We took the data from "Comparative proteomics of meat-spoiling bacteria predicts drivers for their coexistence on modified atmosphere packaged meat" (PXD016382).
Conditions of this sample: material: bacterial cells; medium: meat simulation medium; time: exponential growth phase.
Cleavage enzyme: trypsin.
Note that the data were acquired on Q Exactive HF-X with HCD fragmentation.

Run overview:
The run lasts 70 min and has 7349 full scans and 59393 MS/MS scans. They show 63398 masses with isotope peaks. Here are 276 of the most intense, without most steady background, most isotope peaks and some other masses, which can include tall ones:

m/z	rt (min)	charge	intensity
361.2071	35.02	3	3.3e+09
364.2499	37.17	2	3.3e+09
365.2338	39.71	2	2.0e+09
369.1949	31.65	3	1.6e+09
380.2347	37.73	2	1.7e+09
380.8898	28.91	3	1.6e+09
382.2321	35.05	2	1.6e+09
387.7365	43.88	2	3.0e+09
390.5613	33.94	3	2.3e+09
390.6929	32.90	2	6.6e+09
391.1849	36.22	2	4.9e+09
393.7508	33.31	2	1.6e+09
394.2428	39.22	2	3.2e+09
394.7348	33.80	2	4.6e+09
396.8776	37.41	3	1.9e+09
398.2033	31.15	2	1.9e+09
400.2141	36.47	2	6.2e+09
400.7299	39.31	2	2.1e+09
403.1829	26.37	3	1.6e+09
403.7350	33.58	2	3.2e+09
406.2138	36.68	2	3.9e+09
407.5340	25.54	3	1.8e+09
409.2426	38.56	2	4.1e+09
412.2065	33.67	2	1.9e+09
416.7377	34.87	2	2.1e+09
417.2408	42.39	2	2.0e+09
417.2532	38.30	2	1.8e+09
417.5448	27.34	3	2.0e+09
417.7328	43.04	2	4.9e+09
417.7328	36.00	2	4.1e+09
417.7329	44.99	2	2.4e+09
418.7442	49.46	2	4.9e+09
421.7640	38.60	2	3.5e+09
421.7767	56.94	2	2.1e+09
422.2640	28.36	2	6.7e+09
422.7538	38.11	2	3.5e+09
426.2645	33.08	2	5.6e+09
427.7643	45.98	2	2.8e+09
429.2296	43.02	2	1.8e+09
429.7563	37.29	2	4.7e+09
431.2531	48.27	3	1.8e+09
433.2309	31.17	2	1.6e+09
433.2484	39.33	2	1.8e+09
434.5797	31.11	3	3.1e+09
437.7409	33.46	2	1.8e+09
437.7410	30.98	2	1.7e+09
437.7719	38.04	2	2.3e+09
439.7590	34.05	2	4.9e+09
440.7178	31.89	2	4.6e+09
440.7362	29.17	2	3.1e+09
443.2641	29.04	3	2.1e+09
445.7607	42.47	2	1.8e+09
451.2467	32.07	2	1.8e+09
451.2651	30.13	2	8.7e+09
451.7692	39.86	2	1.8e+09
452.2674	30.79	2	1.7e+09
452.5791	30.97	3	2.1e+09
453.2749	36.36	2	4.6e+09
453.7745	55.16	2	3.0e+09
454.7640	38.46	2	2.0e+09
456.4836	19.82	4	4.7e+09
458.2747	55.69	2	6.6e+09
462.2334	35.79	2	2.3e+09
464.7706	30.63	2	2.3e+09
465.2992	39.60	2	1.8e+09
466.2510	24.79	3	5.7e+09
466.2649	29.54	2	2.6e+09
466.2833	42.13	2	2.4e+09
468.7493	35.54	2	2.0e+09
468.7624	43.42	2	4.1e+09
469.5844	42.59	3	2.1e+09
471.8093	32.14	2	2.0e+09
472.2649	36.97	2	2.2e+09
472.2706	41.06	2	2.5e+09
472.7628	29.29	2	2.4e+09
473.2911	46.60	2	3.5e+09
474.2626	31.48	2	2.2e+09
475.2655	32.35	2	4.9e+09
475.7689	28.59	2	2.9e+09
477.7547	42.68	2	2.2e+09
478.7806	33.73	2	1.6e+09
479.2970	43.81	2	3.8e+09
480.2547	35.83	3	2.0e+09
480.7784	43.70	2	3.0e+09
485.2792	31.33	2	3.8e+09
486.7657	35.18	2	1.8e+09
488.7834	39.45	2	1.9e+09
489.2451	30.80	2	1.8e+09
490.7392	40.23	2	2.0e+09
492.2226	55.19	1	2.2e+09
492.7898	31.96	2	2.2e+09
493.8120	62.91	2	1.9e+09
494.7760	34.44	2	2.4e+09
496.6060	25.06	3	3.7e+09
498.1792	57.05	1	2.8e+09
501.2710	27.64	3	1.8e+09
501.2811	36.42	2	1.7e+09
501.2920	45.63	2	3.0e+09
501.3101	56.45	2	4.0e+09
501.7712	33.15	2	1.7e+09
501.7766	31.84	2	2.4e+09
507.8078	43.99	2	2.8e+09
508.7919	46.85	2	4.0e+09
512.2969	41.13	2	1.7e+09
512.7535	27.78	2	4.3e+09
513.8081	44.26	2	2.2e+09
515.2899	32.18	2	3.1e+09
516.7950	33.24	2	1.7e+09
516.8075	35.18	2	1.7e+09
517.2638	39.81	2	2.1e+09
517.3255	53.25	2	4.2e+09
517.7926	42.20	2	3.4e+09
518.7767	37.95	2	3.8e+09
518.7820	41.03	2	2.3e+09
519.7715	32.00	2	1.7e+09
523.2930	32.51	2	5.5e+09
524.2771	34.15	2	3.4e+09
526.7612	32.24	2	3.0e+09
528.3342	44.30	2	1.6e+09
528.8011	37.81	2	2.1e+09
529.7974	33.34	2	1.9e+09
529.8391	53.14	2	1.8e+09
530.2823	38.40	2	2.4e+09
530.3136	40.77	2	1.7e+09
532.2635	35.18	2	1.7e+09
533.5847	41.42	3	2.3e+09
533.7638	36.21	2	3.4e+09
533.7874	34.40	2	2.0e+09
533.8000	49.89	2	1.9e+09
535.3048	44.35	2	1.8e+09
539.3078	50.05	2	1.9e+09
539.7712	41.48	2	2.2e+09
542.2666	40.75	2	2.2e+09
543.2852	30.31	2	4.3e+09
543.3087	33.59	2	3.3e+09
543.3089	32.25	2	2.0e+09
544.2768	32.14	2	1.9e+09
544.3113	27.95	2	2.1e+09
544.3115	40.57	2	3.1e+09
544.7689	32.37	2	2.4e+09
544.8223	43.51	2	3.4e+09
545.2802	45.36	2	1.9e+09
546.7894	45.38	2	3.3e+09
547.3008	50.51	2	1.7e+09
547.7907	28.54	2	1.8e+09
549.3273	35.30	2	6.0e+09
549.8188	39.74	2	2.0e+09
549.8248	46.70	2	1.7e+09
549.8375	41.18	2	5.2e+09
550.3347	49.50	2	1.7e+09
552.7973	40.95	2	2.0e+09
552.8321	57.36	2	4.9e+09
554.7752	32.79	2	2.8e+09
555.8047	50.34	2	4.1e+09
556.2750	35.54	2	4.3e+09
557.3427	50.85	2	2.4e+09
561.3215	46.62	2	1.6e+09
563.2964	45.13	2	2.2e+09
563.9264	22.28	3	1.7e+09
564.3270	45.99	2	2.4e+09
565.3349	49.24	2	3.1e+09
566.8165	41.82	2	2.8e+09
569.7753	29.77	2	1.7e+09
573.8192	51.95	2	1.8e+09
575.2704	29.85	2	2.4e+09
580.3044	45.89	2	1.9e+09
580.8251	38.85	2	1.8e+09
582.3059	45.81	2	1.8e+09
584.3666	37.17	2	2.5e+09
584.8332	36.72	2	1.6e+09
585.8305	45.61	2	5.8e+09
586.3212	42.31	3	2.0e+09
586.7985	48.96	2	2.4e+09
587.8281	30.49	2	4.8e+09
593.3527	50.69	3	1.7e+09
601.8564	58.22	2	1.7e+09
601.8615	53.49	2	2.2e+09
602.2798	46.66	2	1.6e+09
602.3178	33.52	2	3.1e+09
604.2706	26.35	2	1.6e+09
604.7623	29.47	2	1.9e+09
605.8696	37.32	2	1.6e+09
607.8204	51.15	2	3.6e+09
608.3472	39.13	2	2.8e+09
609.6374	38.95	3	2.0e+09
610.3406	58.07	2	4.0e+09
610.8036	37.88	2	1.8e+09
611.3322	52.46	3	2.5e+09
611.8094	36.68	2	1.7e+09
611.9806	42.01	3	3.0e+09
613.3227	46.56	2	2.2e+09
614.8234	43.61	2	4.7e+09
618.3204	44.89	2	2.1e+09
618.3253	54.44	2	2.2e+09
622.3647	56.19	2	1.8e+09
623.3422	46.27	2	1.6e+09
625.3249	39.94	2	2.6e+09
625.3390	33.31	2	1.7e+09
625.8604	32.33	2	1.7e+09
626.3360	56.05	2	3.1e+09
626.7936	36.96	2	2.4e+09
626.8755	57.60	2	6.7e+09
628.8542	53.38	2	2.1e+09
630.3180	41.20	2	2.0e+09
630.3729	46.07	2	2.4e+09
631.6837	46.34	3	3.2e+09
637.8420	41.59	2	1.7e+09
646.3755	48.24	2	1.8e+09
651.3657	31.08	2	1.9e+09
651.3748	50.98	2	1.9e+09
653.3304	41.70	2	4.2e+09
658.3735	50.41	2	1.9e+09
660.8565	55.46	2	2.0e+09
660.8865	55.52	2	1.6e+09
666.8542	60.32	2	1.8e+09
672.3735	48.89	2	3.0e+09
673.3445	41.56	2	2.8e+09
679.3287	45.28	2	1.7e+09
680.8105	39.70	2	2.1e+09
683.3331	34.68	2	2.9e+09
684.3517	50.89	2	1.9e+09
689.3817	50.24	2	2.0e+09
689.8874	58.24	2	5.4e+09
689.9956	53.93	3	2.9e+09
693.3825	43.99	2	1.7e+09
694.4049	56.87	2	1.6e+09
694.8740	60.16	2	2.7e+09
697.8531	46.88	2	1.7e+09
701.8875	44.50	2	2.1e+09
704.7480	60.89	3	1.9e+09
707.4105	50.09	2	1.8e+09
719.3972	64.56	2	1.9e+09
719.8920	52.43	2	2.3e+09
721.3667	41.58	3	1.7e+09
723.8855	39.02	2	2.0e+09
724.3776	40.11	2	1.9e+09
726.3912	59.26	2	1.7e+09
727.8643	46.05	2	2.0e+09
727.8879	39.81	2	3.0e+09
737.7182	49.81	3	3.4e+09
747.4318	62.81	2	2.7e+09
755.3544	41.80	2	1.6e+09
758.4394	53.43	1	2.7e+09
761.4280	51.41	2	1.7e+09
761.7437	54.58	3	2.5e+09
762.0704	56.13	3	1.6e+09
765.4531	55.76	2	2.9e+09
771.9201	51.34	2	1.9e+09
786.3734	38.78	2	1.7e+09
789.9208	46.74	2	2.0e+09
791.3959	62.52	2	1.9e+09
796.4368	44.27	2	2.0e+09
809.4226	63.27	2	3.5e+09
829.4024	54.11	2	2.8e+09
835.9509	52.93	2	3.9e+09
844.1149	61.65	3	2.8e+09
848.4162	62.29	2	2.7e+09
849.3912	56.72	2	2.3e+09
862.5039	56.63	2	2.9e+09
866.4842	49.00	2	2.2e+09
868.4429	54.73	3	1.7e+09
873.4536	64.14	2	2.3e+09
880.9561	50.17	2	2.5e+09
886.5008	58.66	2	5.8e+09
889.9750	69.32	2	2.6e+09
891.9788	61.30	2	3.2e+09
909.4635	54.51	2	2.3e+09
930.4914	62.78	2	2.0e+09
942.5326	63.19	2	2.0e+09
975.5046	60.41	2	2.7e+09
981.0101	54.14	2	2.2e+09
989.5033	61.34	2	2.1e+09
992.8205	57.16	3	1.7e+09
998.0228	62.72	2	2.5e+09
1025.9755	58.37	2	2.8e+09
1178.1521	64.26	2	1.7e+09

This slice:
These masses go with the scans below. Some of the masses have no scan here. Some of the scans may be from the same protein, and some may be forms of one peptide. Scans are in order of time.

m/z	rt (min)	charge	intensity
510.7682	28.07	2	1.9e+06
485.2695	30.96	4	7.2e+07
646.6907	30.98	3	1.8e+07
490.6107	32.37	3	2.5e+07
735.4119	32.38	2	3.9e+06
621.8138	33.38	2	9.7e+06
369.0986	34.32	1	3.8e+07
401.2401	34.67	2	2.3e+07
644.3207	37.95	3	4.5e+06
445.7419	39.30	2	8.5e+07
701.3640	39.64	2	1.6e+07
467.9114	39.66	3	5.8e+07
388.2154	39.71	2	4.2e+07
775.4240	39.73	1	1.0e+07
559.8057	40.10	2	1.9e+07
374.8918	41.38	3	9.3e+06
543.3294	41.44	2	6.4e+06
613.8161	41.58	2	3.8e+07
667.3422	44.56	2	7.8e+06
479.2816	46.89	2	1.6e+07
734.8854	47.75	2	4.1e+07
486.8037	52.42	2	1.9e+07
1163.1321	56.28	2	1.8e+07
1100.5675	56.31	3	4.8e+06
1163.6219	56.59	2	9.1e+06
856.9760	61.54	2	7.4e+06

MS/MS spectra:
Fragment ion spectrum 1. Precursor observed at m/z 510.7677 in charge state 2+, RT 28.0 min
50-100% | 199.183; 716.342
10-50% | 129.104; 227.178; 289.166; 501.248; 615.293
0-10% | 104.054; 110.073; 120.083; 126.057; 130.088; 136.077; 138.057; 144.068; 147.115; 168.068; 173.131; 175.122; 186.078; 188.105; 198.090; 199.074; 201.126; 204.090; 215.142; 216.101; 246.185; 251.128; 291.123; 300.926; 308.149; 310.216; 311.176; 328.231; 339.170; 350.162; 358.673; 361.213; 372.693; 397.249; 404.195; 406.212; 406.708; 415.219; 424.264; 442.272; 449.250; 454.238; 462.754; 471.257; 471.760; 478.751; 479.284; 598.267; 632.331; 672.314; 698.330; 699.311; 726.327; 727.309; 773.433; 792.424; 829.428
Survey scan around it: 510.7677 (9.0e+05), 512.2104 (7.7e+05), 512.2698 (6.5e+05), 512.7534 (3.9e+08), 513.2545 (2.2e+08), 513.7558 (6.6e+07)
Assignments: -
Sequence: no confident match

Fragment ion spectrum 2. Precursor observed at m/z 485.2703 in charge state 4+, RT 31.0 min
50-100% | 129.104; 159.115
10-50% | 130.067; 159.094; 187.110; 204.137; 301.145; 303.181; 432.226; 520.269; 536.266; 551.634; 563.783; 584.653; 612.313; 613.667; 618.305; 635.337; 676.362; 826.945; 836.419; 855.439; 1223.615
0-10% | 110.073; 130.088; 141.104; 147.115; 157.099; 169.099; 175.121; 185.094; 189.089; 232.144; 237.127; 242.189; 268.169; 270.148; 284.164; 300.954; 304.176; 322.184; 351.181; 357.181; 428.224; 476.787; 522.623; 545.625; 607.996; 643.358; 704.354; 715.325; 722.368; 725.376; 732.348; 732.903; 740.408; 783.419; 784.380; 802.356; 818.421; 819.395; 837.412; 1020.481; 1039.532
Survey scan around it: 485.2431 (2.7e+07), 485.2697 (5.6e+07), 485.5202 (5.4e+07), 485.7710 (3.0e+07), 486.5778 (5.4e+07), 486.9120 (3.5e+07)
Assignments:
  129.10 y1-H2O
  130.09 y1-NH3
  147.12 y1
  157.10 PS-CO internal
  159.12 a2
  169.10 b2-H2O
  185.09 PS internal
  187.11 b2
  189.09 ST internal
  204.14 y2
  242.19 IK internal
  268.17 b3-H2O
  322.18 y6²⁺
  428.22 y8²⁺
  520.27 y10²⁺
  522.62 y15³⁺
  551.63 y16³⁺
  563.78 y11²⁺
  584.65 y17³⁺
  612.31 y12²⁺
  613.67 y18³⁺
  643.36 y6
  676.36 y13²⁺
  732.90 y14²⁺
  783.42 y15²⁺
  818.42 y16-NH3²⁺
  826.95 y16²⁺
  855.44 y8
  1039.53 y10
  1223.62 y12
Sequence: VSVSTIKPSPSPDRGPEGK (secure)
Source protein: Ribonuclease R (rnr, A0A9Q3XT72)

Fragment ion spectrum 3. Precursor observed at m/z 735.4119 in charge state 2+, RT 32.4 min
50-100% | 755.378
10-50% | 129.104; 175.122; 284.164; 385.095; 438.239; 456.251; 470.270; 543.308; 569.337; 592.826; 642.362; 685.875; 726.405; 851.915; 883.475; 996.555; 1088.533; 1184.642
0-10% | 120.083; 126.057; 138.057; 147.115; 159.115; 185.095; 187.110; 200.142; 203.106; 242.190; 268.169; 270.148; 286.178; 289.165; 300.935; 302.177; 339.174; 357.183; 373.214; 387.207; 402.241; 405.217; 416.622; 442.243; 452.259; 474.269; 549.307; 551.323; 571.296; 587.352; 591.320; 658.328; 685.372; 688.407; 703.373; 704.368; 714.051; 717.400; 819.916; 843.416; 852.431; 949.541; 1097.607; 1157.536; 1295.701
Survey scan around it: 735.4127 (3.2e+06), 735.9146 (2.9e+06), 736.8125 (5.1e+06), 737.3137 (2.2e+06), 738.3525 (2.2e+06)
Compared with scan 2, the neutral mass is about 468.24 Da lighter. Shared peaks include scan 2's b2. Shifted by that mass, divided by the ion's charge: that scan's y10 to 571.30 (y5 here), y12 to 755.38 (y7 here), y13²⁺ to 442.24 (y8²⁺ here), y15²⁺ to 549.31 (y10²⁺ here), y16²⁺ to 592.83 (y11²⁺ here).
Assignments:
  159.12 a2
  175.12 y1
  185.10 PS internal
  187.11 b2
  242.19 IK internal
  268.17 b3-H2O
  284.16 STI-H2O internal
  286.18 b3
  302.18 STI internal
  373.21 b4
  387.21 y3
  442.24 y8²⁺
  456.25 b5-H2O
  474.27 b5
  549.31 y10²⁺
  569.34 b6-H2O
  571.30 y5
  587.35 b6
  592.83 y11²⁺
  642.36 y12²⁺
  658.33 y6
  685.88 y13²⁺
  726.41 precursor-H2O²⁺
  755.38 y7
  883.48 y8
  996.56 y9
  1097.61 y10
  1184.64 y11
  1295.70 b13
Sequence: VSVSTIKPSPSPDR (secure)
Source protein: Ribonuclease R (rnr, A0A9Q3XT72)

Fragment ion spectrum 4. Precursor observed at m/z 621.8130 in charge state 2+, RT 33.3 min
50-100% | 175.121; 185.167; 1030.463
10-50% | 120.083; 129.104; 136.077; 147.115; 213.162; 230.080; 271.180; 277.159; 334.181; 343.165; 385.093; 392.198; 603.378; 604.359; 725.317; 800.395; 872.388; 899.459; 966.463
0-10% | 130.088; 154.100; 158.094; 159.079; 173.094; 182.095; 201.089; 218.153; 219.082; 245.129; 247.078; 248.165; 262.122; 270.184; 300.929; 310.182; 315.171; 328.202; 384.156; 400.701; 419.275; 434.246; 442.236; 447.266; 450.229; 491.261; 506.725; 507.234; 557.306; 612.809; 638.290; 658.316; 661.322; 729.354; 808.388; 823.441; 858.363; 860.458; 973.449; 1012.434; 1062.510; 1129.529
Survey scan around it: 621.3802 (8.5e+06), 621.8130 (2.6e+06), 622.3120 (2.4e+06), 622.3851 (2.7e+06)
Assignments:
  120.08 imm. F
  129.10 y1-H2O
  130.09 y1-NH3
  147.12 y1
  185.17 a2
  213.16 b2
  218.15 y2
  270.18 b3
  506.73 y10-H2O²⁺
  612.81 precursor-H2O²⁺
  638.29 y6
  661.32 y7-CH4SO
  725.32 y7
  808.39 y8-CH4SO
  872.39 y8
  966.46 y10-CH4SO
  973.45 y9
  1030.46 y10
  1129.53 y11
Sequence: IVGTFSM(ox)GSEAK (secure)
Source protein: Ribonuclease R (rnr, A0A9Q3XT72)

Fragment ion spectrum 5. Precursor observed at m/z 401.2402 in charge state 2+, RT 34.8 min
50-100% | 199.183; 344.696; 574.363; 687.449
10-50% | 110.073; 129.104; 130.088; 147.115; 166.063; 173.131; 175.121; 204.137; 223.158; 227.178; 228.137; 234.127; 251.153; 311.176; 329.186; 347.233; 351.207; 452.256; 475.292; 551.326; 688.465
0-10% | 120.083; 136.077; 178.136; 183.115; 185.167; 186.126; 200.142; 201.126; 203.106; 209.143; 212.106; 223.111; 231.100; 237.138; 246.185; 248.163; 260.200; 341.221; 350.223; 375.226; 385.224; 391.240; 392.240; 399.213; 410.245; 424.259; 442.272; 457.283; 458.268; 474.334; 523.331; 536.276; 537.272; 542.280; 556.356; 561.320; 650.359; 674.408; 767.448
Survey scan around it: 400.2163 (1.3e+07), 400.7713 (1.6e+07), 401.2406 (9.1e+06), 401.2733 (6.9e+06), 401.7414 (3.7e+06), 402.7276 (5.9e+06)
Assignments:
  110.07 imm. H
  120.08 imm. F
  129.10 y1-H2O
  130.09 y1-NH3
  147.12 y1
  186.13 y2-H2O
  204.14 y2
  223.16 a2
  251.15 b2
  344.70 y6²⁺
  350.22 b3
  351.21 y3
  452.26 y4
  551.33 y5
Sequence: LHVTFGK (secure)
Source protein: 3-hydroxyacyl-[acyl-carrier-protein] dehydratase FabZ (fabZ, A0A9Q3XV23)

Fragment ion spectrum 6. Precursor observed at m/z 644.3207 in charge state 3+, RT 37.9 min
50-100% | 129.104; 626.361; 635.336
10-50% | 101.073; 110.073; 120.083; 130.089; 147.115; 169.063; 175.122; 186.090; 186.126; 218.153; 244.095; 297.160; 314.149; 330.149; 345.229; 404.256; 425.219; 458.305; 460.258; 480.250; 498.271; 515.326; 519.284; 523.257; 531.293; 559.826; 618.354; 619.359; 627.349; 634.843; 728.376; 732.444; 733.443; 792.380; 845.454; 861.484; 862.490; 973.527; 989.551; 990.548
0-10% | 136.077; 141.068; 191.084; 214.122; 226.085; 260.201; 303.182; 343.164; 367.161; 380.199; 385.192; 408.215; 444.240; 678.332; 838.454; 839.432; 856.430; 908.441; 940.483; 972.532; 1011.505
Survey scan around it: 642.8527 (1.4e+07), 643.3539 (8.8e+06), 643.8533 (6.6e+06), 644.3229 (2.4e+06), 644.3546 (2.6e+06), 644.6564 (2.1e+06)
Assignments:
  101.07 imm. Q
  110.07 imm. H
  120.08 imm. F
  169.06 b2-NH3
  175.12 y1
  186.09 b2
  244.10 ADG internal
  314.15 b3
  345.23 y3
  460.26 y4
  531.29 y5
  678.33 y6
  728.38 y7-CH4SO
  792.38 y7
  839.43 b7
  940.48 b8
  1011.51 b9
Sequence: ANQLQHFTAQNM(ox)ADGLR (secure)
Source protein: Ribonuclease R (rnr, A0A9Q3XT72)

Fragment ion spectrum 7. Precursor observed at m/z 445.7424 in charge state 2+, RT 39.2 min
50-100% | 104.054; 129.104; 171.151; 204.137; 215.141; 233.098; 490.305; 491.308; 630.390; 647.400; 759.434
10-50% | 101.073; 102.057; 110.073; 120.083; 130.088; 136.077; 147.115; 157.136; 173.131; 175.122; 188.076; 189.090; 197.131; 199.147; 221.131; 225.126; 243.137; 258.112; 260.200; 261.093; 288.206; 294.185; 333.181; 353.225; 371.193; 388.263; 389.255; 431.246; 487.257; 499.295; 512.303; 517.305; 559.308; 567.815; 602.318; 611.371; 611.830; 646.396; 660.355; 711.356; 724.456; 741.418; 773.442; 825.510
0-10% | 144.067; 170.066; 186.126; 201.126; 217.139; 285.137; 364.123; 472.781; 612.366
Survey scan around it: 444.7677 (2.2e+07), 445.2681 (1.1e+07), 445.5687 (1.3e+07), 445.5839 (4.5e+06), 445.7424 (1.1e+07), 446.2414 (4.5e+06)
Assignments:
  101.07 imm. Q
  102.06 imm. E
  104.05 imm. M
  129.10 y1-H2O
  130.09 y1-NH3
  147.12 y1
  233.10 a2
  260.20 y2
  261.09 b2
  388.26 y3
  499.30 y4-H2O
  517.31 y4
  630.39 y5
  741.42 y6-H2O
  759.43 y6
Sequence: MEIEQLK (secure)
Source protein: Ribonuclease R (rnr, A0A9Q3XT72)
Likely interfering peptide: VVDTM(ox)ITQHFK (3+), giving b2 199.15, y2 294.19, y3 431.25, y4 559.31, y5 660.36, y6 773.44

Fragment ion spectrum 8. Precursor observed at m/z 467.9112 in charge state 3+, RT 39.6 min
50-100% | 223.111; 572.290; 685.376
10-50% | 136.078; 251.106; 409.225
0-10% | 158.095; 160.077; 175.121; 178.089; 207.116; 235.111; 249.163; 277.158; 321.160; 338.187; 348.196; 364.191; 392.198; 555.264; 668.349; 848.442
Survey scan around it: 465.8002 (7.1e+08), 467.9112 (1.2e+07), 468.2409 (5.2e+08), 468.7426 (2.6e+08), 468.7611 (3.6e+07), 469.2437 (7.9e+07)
Assignments:
  136.08 imm. Y
  158.10 y1-NH3
  175.12 y1
Sequence: IEEIIEHAYER (uncertain)
Source protein: Ribonuclease R (rnr, A0A9Q3XT72), if the peptide is right

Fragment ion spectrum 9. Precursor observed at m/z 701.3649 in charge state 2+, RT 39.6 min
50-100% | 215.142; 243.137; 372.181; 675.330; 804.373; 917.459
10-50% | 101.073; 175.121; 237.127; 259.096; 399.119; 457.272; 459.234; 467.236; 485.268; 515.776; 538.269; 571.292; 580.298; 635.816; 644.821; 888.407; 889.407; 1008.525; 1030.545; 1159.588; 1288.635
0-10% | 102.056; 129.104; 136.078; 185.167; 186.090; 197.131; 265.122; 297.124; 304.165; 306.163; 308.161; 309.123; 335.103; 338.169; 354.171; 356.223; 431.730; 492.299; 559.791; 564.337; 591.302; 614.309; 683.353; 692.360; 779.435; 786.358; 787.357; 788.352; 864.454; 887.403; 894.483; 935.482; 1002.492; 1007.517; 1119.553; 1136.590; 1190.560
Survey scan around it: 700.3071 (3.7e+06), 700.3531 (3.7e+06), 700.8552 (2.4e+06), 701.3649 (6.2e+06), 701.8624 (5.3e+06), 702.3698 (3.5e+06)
Assignments:
  102.06 imm. E
  136.08 imm. Y
  175.12 y1
  215.14 a2
  243.14 b2
  259.10 EE internal
  304.17 y2
  338.17 y5²⁺
  354.17 b3-H2O
  356.22 EII internal
  372.18 b3
  457.27 a4
  459.23 y7²⁺
  467.24 y3
  485.27 b4
  515.78 y8²⁺
  538.27 y4
  571.29 y9-H2O²⁺
  580.30 y9²⁺
  614.31 b10²⁺
  635.82 y10-H2O²⁺
  644.82 y10²⁺
  675.33 y5
  692.36 precursor-H2O²⁺
  786.36 y6-H2O
  804.37 y6
  864.45 b7
  917.46 y7
  1030.55 y8
  1159.59 y9
  1288.64 y10
Sequence: IEEIIEHAYER (secure)
Source protein: Ribonuclease R (rnr, A0A9Q3XT72)

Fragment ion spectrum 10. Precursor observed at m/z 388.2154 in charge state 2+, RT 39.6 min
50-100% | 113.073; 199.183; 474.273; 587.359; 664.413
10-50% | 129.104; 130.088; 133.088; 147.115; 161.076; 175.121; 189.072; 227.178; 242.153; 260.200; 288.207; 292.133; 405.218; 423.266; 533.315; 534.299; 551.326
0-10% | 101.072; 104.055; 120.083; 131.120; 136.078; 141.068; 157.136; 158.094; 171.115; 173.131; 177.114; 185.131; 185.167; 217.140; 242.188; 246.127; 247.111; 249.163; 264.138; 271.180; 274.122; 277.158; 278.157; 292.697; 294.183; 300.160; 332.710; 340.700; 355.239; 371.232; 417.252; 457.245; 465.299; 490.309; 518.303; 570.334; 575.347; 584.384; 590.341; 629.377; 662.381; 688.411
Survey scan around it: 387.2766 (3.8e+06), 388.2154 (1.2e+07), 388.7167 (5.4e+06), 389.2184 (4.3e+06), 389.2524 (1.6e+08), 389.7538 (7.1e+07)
Assignments:
  104.06 imm. M
  158.09 y1-NH3
  161.08 a2
  175.12 y1
  189.07 b2
  271.18 y2-NH3
  288.21 y2
  294.18 y5²⁺
  300.16 IGE internal
  417.25 y3
  457.25 y4-NH3
  474.27 y4
  570.33 y5-NH3
  587.36 y5
Sequence: GMIGELR (secure)
Source protein: Ribonuclease R (rnr, A0A9Q3XT72)

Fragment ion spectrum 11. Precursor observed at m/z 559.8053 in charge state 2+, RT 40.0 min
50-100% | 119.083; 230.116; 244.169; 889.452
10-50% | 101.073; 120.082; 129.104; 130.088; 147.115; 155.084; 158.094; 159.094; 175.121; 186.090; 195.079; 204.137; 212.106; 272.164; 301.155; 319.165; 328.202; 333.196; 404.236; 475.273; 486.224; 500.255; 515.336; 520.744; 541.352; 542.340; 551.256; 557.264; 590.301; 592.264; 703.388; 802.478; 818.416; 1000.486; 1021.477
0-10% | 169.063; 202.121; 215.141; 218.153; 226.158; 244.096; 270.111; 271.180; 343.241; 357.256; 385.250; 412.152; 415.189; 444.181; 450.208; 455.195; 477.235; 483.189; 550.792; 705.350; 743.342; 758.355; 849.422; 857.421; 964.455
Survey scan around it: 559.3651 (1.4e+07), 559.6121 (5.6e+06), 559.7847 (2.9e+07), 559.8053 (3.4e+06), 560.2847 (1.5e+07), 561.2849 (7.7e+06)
Assignments:
  130.09 y1-NH3
  147.12 y1
  158.09 a2
  169.06 b2-NH3
  186.09 b2
  218.15 y2
  550.79 precursor-H2O²⁺
  802.48 y8
Sequence: ANMGSVIVEAK (probable)
Source protein: 3-hydroxyacyl-[acyl-carrier-protein] dehydratase FabZ (fabZ, A0A9Q3XV23)

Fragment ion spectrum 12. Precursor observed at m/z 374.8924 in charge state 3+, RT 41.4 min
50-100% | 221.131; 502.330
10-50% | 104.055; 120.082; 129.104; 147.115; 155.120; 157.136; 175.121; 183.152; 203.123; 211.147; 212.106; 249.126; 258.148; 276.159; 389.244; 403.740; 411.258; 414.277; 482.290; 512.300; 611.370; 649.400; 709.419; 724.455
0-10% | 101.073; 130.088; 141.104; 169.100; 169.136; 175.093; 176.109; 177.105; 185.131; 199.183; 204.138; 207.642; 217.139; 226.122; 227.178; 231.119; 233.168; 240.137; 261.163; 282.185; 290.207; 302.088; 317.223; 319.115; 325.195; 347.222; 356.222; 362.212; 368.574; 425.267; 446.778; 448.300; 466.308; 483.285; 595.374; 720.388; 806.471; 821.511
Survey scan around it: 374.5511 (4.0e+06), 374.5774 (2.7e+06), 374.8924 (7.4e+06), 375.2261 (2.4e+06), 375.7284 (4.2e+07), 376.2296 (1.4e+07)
Assignments:
  104.06 imm. M
  175.12 y1
  203.12 a2
  231.12 b2
  282.19 API internal
  411.26 y7²⁺
  425.27 y3
  446.78 y8²⁺
  512.30 y4
  611.37 b6
  724.46 y6
  821.51 y7
Sequence: VMAPIVSHLR (secure)
Source protein: Predicted tyrosine transporter, NhaC family (C122C_1700, A0ABM9V842)

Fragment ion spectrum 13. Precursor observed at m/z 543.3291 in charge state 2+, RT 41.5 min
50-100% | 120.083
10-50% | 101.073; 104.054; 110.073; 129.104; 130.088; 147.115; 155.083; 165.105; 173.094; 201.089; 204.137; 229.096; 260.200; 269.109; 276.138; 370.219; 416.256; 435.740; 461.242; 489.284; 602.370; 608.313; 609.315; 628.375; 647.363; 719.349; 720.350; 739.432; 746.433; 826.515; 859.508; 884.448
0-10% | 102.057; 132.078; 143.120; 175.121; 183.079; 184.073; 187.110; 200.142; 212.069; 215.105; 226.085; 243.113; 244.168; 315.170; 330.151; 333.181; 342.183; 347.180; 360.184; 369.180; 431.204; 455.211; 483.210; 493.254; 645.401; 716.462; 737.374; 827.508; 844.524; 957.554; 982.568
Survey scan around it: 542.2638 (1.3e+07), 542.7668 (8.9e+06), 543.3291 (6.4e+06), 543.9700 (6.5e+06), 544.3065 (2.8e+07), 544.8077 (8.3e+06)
Assignments:
  104.05 imm. M
  129.10 y1-H2O
  130.09 y1-NH3
  147.12 y1
  260.20 y2
  628.38 y6
  826.52 y8
  957.55 y9
Sequence: KMVVPGDVLK (probable)
Source protein: 3-hydroxyacyl-[acyl-carrier-protein] dehydratase FabZ (fabZ, A0A9Q3XV23)

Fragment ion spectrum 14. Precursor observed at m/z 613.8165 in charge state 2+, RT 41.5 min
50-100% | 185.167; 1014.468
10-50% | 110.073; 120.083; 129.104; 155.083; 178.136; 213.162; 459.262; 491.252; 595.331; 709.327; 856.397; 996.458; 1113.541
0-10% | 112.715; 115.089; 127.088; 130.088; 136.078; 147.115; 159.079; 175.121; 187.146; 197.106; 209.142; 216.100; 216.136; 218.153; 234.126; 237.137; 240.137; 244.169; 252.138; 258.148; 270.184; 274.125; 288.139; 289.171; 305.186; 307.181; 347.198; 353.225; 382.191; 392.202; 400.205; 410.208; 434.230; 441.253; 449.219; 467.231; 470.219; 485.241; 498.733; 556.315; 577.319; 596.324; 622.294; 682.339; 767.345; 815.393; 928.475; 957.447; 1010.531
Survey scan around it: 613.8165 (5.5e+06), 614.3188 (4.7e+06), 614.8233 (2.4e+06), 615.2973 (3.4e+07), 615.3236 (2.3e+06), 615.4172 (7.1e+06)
Relative to scan 4, this peptide measures about 15.99 Da lighter. Recurring here: scan 4's b2, b3, y1 and y2. Shifted by that mass: that scan's y6 to 622.29, y7 to 709.33, y8 to 856.40, y9 to 957.45, y10 to 1014.47.
Assignments:
  120.08 imm. F
  129.10 y1-H2O
  130.09 y1-NH3
  147.12 y1
  159.08 GT internal
  185.17 a2
  213.16 b2
  218.15 y2
  240.14 VGT-H2O internal
  258.15 VGT internal
  270.18 b3
  347.20 y3
  353.23 b4-H2O
  434.23 y4
  470.22 y9-H2O²⁺
  491.25 y5
  498.73 y10-H2O²⁺
  622.29 y6
  709.33 y7
  856.40 y8
  957.45 y9
  996.46 y10-H2O
  1014.47 y10
  1113.54 y11
Sequence: IVGTFSMGSEAK (secure)
Source protein: Ribonuclease R (rnr, A0A9Q3XT72)

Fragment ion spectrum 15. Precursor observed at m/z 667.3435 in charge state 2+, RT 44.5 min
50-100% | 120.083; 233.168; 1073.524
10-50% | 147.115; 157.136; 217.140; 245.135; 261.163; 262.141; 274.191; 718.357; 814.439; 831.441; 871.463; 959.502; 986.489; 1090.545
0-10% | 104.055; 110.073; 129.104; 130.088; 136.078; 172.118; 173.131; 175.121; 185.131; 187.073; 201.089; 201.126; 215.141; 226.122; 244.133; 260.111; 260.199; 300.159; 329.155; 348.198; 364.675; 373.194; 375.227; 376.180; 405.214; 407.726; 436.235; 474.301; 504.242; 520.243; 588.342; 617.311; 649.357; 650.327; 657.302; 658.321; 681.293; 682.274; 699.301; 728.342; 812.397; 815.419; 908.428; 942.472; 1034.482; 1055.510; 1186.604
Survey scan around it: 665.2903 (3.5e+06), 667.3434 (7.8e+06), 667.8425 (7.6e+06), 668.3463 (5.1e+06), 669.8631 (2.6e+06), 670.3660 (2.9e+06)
Assignments:
  120.08 imm. F
  129.10 y1-H2O
  130.09 y1-NH3
  147.12 y1
  173.13 LS-CO internal
  201.13 LS internal
  233.17 a2
  244.13 y2-H2O
  261.16 b2
  262.14 y2
  348.20 b3
  375.23 y3
  407.73 y7²⁺
  436.24 y8²⁺
  474.30 y4
  520.24 b5
  588.34 y5
  728.34 b7-H2O
  814.44 y7
  871.46 y8
  986.49 y9
  1055.51 b10-NH3
  1073.52 y10
  1186.60 y11
Sequence: FLSDGPENVIDK (secure)
Source protein: Tellurite resistance protein (C122C_1699, A0ABM9V8Q1)

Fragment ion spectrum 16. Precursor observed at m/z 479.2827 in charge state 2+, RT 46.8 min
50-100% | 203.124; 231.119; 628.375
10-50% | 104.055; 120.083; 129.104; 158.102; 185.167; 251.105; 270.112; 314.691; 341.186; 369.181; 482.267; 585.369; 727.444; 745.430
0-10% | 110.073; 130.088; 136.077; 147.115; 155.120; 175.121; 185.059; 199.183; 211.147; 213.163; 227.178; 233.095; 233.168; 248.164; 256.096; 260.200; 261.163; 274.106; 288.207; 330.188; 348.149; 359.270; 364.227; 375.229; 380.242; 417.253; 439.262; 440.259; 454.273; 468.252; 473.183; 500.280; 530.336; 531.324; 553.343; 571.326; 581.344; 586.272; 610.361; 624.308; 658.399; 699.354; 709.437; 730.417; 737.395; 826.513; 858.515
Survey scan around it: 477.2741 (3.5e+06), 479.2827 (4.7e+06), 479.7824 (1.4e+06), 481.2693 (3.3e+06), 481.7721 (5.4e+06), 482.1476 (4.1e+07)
Relative to scan 13, the neutral mass is about 128.09 Da lighter. Recurring here: scan 13's y1, y2, y6 and y8.
Assignments:
  104.06 imm. M
  129.10 y1-H2O
  130.09 y1-NH3
  147.12 y1
  203.12 a2
  231.12 b2
  260.20 y2
  270.11 PGD internal
  314.69 y6²⁺
  330.19 b3
  359.27 y3
  364.23 y7²⁺
  369.18 VPGD internal
  482.27 PGDVL internal
  531.32 y5
  610.36 y6-H2O
  628.38 y6
  709.44 y7-H2O
  727.44 y7
  826.51 y8
Sequence: MVVPGDVLK (secure)
Source protein: 3-hydroxyacyl-[acyl-carrier-protein] dehydratase FabZ (fabZ, A0A9Q3XV23)
Likely interfering peptide: VLSQLELR (2+), giving y1 175.12, b2 213.16, y2 288.21, y3 417.25, y4 530.34, y5 658.40, y6 745.43, y7 858.52

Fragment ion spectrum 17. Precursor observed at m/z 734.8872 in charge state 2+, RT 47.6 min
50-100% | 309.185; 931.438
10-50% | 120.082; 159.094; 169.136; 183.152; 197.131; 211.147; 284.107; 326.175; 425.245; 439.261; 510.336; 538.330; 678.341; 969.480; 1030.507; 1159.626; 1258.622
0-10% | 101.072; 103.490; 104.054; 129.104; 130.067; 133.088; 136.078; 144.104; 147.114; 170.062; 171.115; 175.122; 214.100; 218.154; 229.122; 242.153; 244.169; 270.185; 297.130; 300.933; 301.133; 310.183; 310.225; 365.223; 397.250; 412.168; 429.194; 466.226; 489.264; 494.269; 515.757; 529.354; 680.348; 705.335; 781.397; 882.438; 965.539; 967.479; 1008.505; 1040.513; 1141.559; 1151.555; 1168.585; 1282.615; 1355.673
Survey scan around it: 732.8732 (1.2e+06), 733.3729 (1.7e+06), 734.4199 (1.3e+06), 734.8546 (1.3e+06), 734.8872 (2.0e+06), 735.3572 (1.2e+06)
Assignments:
  159.09 imm. W
  175.12 y1
  183.15 a2
  211.15 b2
  326.18 PVE internal
  425.25 PVEV internal
  439.26 b4
  466.23 y8²⁺
  489.26 y4
  510.34 a5
  515.76 y9²⁺
  538.33 b5
  678.34 y12²⁺
  705.34 y6
  931.44 y8
  1030.51 y9
  1258.62 y11
  1355.67 y12
Sequence: IPVEVPESEWAGR (secure)
Source protein: Ribonuclease R (rnr, A0A9Q3XT72)
Likely interfering peptide: WNQASTTWEFAK (2+), giving y1 147.11, y2 218.15, b2 301.13, y3 365.22, b3 429.19, y4 494.27, y5 680.35, y6 781.40, y8 969.48, y9 1040.51, y10 1168.59, y11 1282.62

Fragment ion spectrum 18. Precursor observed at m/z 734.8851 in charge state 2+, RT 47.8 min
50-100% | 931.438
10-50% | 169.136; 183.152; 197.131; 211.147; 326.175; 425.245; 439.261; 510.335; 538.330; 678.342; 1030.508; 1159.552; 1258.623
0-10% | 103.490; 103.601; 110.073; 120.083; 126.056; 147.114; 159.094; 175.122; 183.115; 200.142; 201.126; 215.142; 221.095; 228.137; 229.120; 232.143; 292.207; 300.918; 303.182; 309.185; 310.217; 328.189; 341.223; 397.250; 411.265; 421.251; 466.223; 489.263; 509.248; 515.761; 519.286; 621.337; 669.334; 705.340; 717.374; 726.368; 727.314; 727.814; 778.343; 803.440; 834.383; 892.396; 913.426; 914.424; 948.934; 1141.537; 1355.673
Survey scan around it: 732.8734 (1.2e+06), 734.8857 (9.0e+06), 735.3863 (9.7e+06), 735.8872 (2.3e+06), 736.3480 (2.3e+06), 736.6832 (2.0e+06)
The same precursor as scan 17 and at about the same time. Shared peaks include that scan's y6, y8, y8²⁺, y9, y9²⁺, y11, y12 and y12²⁺.
Assignments:
  159.09 imm. W
  169.14 PV-CO internal
  175.12 y1
  183.15 a2
  197.13 PV internal
  201.13 VE-CO internal
  211.15 b2
  229.12 VE internal
  232.14 y2
  292.21 b3-H2O
  303.18 y3
  310.22 b3
  326.18 PVE internal
  328.19 VEV internal
  411.27 a4
  421.25 b4-H2O
  425.25 PVEV internal
  439.26 b4
  466.22 y8²⁺
  489.26 y4
  510.34 a5
  515.76 y9²⁺
  538.33 b5
  669.33 y12-H2O²⁺
  678.34 y12²⁺
  705.34 y6
  726.37 precursor-NH3²⁺
  834.38 y7
  913.43 y8-H2O
  931.44 y8
  1030.51 y9
  1141.54 y10-H2O
  1159.55 y10
  1258.62 y11
  1355.67 y12
Sequence: IPVEVPESEWAGR (secure)
Source protein: Ribonuclease R (rnr, A0A9Q3XT72)

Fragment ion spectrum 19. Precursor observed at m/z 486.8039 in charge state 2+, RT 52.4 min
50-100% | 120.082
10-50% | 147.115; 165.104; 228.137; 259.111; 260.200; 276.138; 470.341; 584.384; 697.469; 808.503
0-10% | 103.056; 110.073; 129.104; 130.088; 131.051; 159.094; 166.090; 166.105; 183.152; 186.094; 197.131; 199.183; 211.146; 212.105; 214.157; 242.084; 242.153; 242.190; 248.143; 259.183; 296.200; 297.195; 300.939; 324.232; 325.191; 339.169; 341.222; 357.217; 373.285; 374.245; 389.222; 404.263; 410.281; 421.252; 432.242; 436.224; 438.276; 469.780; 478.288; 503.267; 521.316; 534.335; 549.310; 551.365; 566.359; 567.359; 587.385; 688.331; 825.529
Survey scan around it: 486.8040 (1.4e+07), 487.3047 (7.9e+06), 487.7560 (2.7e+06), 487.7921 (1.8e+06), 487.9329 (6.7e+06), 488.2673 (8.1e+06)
Assignments:
  120.08 imm. F
  129.10 y1-H2O
  130.09 y1-NH3
  147.12 y1
  183.15 PL-CO internal
  211.15 PL internal
  212.11 NP internal
  214.16 QL-CO internal
  228.14 LN internal
  242.15 QL internal
  242.19 y2-H2O
  248.14 a2
  259.11 b2-NH3
  260.20 y2
  276.14 b2
  324.23 PLI internal
  325.19 LNP internal
  373.29 y3
  389.22 b3
  438.28 LNPL internal
  470.34 y4
  478.29 precursor-NH3²⁺
  503.27 b4
  567.36 y5-NH3
  584.38 y5
  697.47 y6
  808.50 y7-NH3
  825.53 y7
Sequence: FQLNPLIK (secure)
Source protein: Tellurite resistance protein (C122C_1699, A0ABM9V8Q1)

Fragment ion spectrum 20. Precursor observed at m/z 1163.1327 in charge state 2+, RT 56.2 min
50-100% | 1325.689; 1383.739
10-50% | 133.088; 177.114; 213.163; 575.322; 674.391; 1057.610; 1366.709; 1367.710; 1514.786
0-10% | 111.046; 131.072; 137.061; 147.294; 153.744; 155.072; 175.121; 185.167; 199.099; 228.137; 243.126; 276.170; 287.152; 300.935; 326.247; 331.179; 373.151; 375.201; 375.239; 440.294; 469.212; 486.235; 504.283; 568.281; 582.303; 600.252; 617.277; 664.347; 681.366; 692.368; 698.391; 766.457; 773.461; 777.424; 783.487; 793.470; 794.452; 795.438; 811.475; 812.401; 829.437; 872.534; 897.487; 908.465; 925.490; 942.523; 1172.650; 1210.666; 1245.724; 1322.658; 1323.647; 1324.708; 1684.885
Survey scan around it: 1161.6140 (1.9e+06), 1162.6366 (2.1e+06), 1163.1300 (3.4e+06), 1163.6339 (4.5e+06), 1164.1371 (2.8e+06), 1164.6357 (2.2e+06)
Assignments:
  175.12 y1
  185.17 a2
  213.16 b2
  228.14 IN internal
  276.17 y2
  326.25 b3
  373.15 NSNG internal
  375.24 y3
  440.29 b4
  504.28 y4
  575.32 y5
  674.39 y6
  681.37 b7-NH3
  692.37 y13²⁺
  698.39 b7
  773.46 y7
  793.47 b8-H2O
  794.45 b8-NH3
  811.48 b8
  872.53 y8
  925.49 b9-NH3
  942.52 b9
  1057.61 y10
  1172.65 y11
  1366.71 y13-NH3
  1383.74 y13
  1514.79 y14
  1684.89 y16
Sequence: VLINSNGLMPNDGQVVVAEVTR (secure)
Source protein: Ribonuclease R (rnr, A0A9Q3XT72)

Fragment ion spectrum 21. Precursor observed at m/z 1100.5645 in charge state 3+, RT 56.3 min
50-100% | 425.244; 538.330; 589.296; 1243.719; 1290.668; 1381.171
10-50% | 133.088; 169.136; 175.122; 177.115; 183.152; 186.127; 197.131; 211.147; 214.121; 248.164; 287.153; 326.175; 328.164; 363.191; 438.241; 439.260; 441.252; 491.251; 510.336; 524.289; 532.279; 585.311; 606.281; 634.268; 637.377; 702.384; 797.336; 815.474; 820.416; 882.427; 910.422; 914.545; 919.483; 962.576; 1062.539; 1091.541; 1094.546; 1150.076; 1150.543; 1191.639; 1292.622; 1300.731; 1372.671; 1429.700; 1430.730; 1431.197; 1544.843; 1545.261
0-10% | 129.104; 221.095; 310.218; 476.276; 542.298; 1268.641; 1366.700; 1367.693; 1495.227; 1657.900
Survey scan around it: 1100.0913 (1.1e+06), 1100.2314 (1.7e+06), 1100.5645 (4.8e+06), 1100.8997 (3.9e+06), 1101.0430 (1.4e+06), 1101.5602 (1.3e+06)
Assignments:
  129.10 y1-H2O
  183.15 a2
  211.15 b2
  248.16 y2
  310.22 b3
  326.18 PVE internal
  363.19 y3
  425.24 PVEV internal
  439.26 b4
  491.25 y5
  510.34 a5
  538.33 b5
  606.28 y6
  820.42 y8
  919.48 y9
  1062.54 y29³⁺
  1094.55 precursor-NH3³⁺
  1290.67 b23²⁺
  1372.67 y25-NH3²⁺
  1381.17 y25²⁺
  1495.23 y27²⁺
Sequence: IPVEVPESEWAGREDITEQTLVTIDGADTK at M+1 (probable)
Source protein: Ribonuclease R (rnr, A0A9Q3XT72)

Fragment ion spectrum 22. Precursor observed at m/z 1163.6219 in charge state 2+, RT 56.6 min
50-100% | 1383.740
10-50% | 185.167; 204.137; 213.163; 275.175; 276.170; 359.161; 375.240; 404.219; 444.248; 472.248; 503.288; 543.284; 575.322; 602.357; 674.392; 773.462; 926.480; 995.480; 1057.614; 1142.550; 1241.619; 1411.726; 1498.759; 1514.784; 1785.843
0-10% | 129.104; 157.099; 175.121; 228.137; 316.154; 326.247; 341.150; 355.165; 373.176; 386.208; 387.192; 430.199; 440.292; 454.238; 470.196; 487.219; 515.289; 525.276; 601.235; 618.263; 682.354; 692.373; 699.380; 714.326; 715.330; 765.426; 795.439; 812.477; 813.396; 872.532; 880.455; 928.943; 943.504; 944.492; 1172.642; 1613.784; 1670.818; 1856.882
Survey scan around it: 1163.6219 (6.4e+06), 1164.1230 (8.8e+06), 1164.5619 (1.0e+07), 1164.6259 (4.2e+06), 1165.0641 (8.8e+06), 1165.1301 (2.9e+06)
Compared with scan 20, this peptide measures about 0.98 Da heavier. The peaks in common include scan 20's y6, y7, y8, y10, y11, y13, y13²⁺ and y14. Moved by the same mass: that scan's b7 to 699.38, b9 to 943.50.
Assignments:
  175.12 y1
  185.17 a2
  213.16 b2
  228.14 IN internal
  276.17 y2
  326.25 b3
  373.18 SN(deam)GL internal
  375.24 y3
  430.20 INSN(deam) internal
  440.29 b4
  575.32 y5
  674.39 y6
  682.35 b7-NH3
  692.37 y13²⁺
  699.38 b7
  773.46 y7
  795.44 b8-NH3
  872.53 y8
  926.48 b9-NH3
  943.50 b9
  1057.61 y10
  1172.64 y11
  1383.74 y13
  1514.78 y14
Sequence: VLINSN(deam)GLMPNDGQVVVAEVTR (probable)
Source protein: Ribonuclease R (rnr, A0A9Q3XT72)

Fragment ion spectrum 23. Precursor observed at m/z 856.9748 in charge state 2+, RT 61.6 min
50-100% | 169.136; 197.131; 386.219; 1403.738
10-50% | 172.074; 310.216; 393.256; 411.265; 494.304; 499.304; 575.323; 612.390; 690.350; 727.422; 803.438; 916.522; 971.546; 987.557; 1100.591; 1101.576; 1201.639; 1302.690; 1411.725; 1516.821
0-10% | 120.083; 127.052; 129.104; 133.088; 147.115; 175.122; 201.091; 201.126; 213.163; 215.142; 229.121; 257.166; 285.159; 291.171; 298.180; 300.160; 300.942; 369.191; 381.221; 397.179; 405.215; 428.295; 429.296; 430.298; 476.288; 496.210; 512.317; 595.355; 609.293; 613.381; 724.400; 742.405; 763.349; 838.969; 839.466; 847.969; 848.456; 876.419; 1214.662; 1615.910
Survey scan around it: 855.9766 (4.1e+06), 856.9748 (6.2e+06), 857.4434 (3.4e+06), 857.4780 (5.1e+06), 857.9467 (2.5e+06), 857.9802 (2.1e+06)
Assignments:
  169.14 a2
  175.12 y1
  197.13 b2
  201.13 DL-CO internal
  213.16 VL internal
  215.14 LT internal
  229.12 DL internal
  310.22 b3
  369.19 y3-NH3
  386.22 y3
  393.26 b4-H2O
  411.27 b4
  494.30 b5-H2O
  499.30 y4
  512.32 b5
  595.36 b6-H2O
  612.39 y5
  724.40 b7-H2O
  727.42 y6
  742.41 b7
  847.97 precursor-H2O²⁺
  848.46 precursor-NH3²⁺
  971.55 y8
  1100.59 y9
  1201.64 y10
  1302.69 y11
  1403.74 y12
  1516.82 y13
Sequence: PVLTTTEIMDLIPNR (secure)
Source protein: 3-hydroxyacyl-[acyl-carrier-protein] dehydratase FabZ (fabZ, A0A9Q3XV23)

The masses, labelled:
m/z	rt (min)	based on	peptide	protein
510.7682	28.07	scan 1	unassigned	-
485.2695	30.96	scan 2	VSVSTIKPSPSPDRGPEGK	rnr
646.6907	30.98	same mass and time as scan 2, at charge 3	VSVSTIKPSPSPDRGPEGK	rnr
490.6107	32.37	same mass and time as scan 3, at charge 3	VSVSTIKPSPSPDR	rnr
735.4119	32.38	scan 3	VSVSTIKPSPSPDR	rnr
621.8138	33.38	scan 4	IVGTFSM(ox)GSEAK	rnr
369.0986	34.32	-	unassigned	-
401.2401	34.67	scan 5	LHVTFGK	fabZ
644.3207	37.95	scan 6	ANQLQHFTAQNM(ox)ADGLR	rnr
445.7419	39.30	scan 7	MEIEQLK	rnr
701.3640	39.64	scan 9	IEEIIEHAYER	rnr
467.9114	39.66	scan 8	IEEIIEHAYER (uncertain)	rnr, if the peptide is right
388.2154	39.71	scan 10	GMIGELR	rnr
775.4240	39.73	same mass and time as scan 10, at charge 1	GMIGELR	rnr
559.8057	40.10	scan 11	ANMGSVIVEAK	fabZ
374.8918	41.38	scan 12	VMAPIVSHLR	Predicted tyrosine transporter, NhaC family (A0ABM9V842)
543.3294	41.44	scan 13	KMVVPGDVLK	fabZ
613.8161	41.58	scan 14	IVGTFSMGSEAK	rnr
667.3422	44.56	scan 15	FLSDGPENVIDK	Tellurite resistance protein (A0ABM9V8Q1)
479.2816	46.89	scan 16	MVVPGDVLK	fabZ
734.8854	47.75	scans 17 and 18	IPVEVPESEWAGR	rnr
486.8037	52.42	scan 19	FQLNPLIK	Tellurite resistance protein (A0ABM9V8Q1)
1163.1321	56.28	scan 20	VLINSNGLMPNDGQVVVAEVTR	rnr
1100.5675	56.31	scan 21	IPVEVPESEWAGREDITEQTLVTIDGADTK at M+1	rnr
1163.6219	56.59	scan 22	VLINSN(deam)GLMPNDGQVVVAEVTR	rnr
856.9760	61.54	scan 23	PVLTTTEIMDLIPNR	fabZ

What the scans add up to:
- Scans 2, 3, 4, 6, 7, 9, 10, 14, 17, 18, 20, 21 and 22: 10 peptides of Ribonuclease R (rnr, A0A9Q3XT72). These scans cover residues 1-7, 16-32, 110-158, 169-190 and 242-271 of its 774 residues. Scan 8 may belong here too.
- Scans 5, 11, 13, 16 and 23: 5 peptides of 3-hydroxyacyl-[acyl-carrier-protein] dehydratase FabZ (fabZ, A0A9Q3XV23). These scans cover residues 2-16, 97-113 and 116-126 of its 148 residues.
- Scans 15 and 19: 2 peptides of Tellurite resistance protein (C122C_1699, A0ABM9V8Q1). These scans cover residues 72-83 and 142-149 of its 149 residues.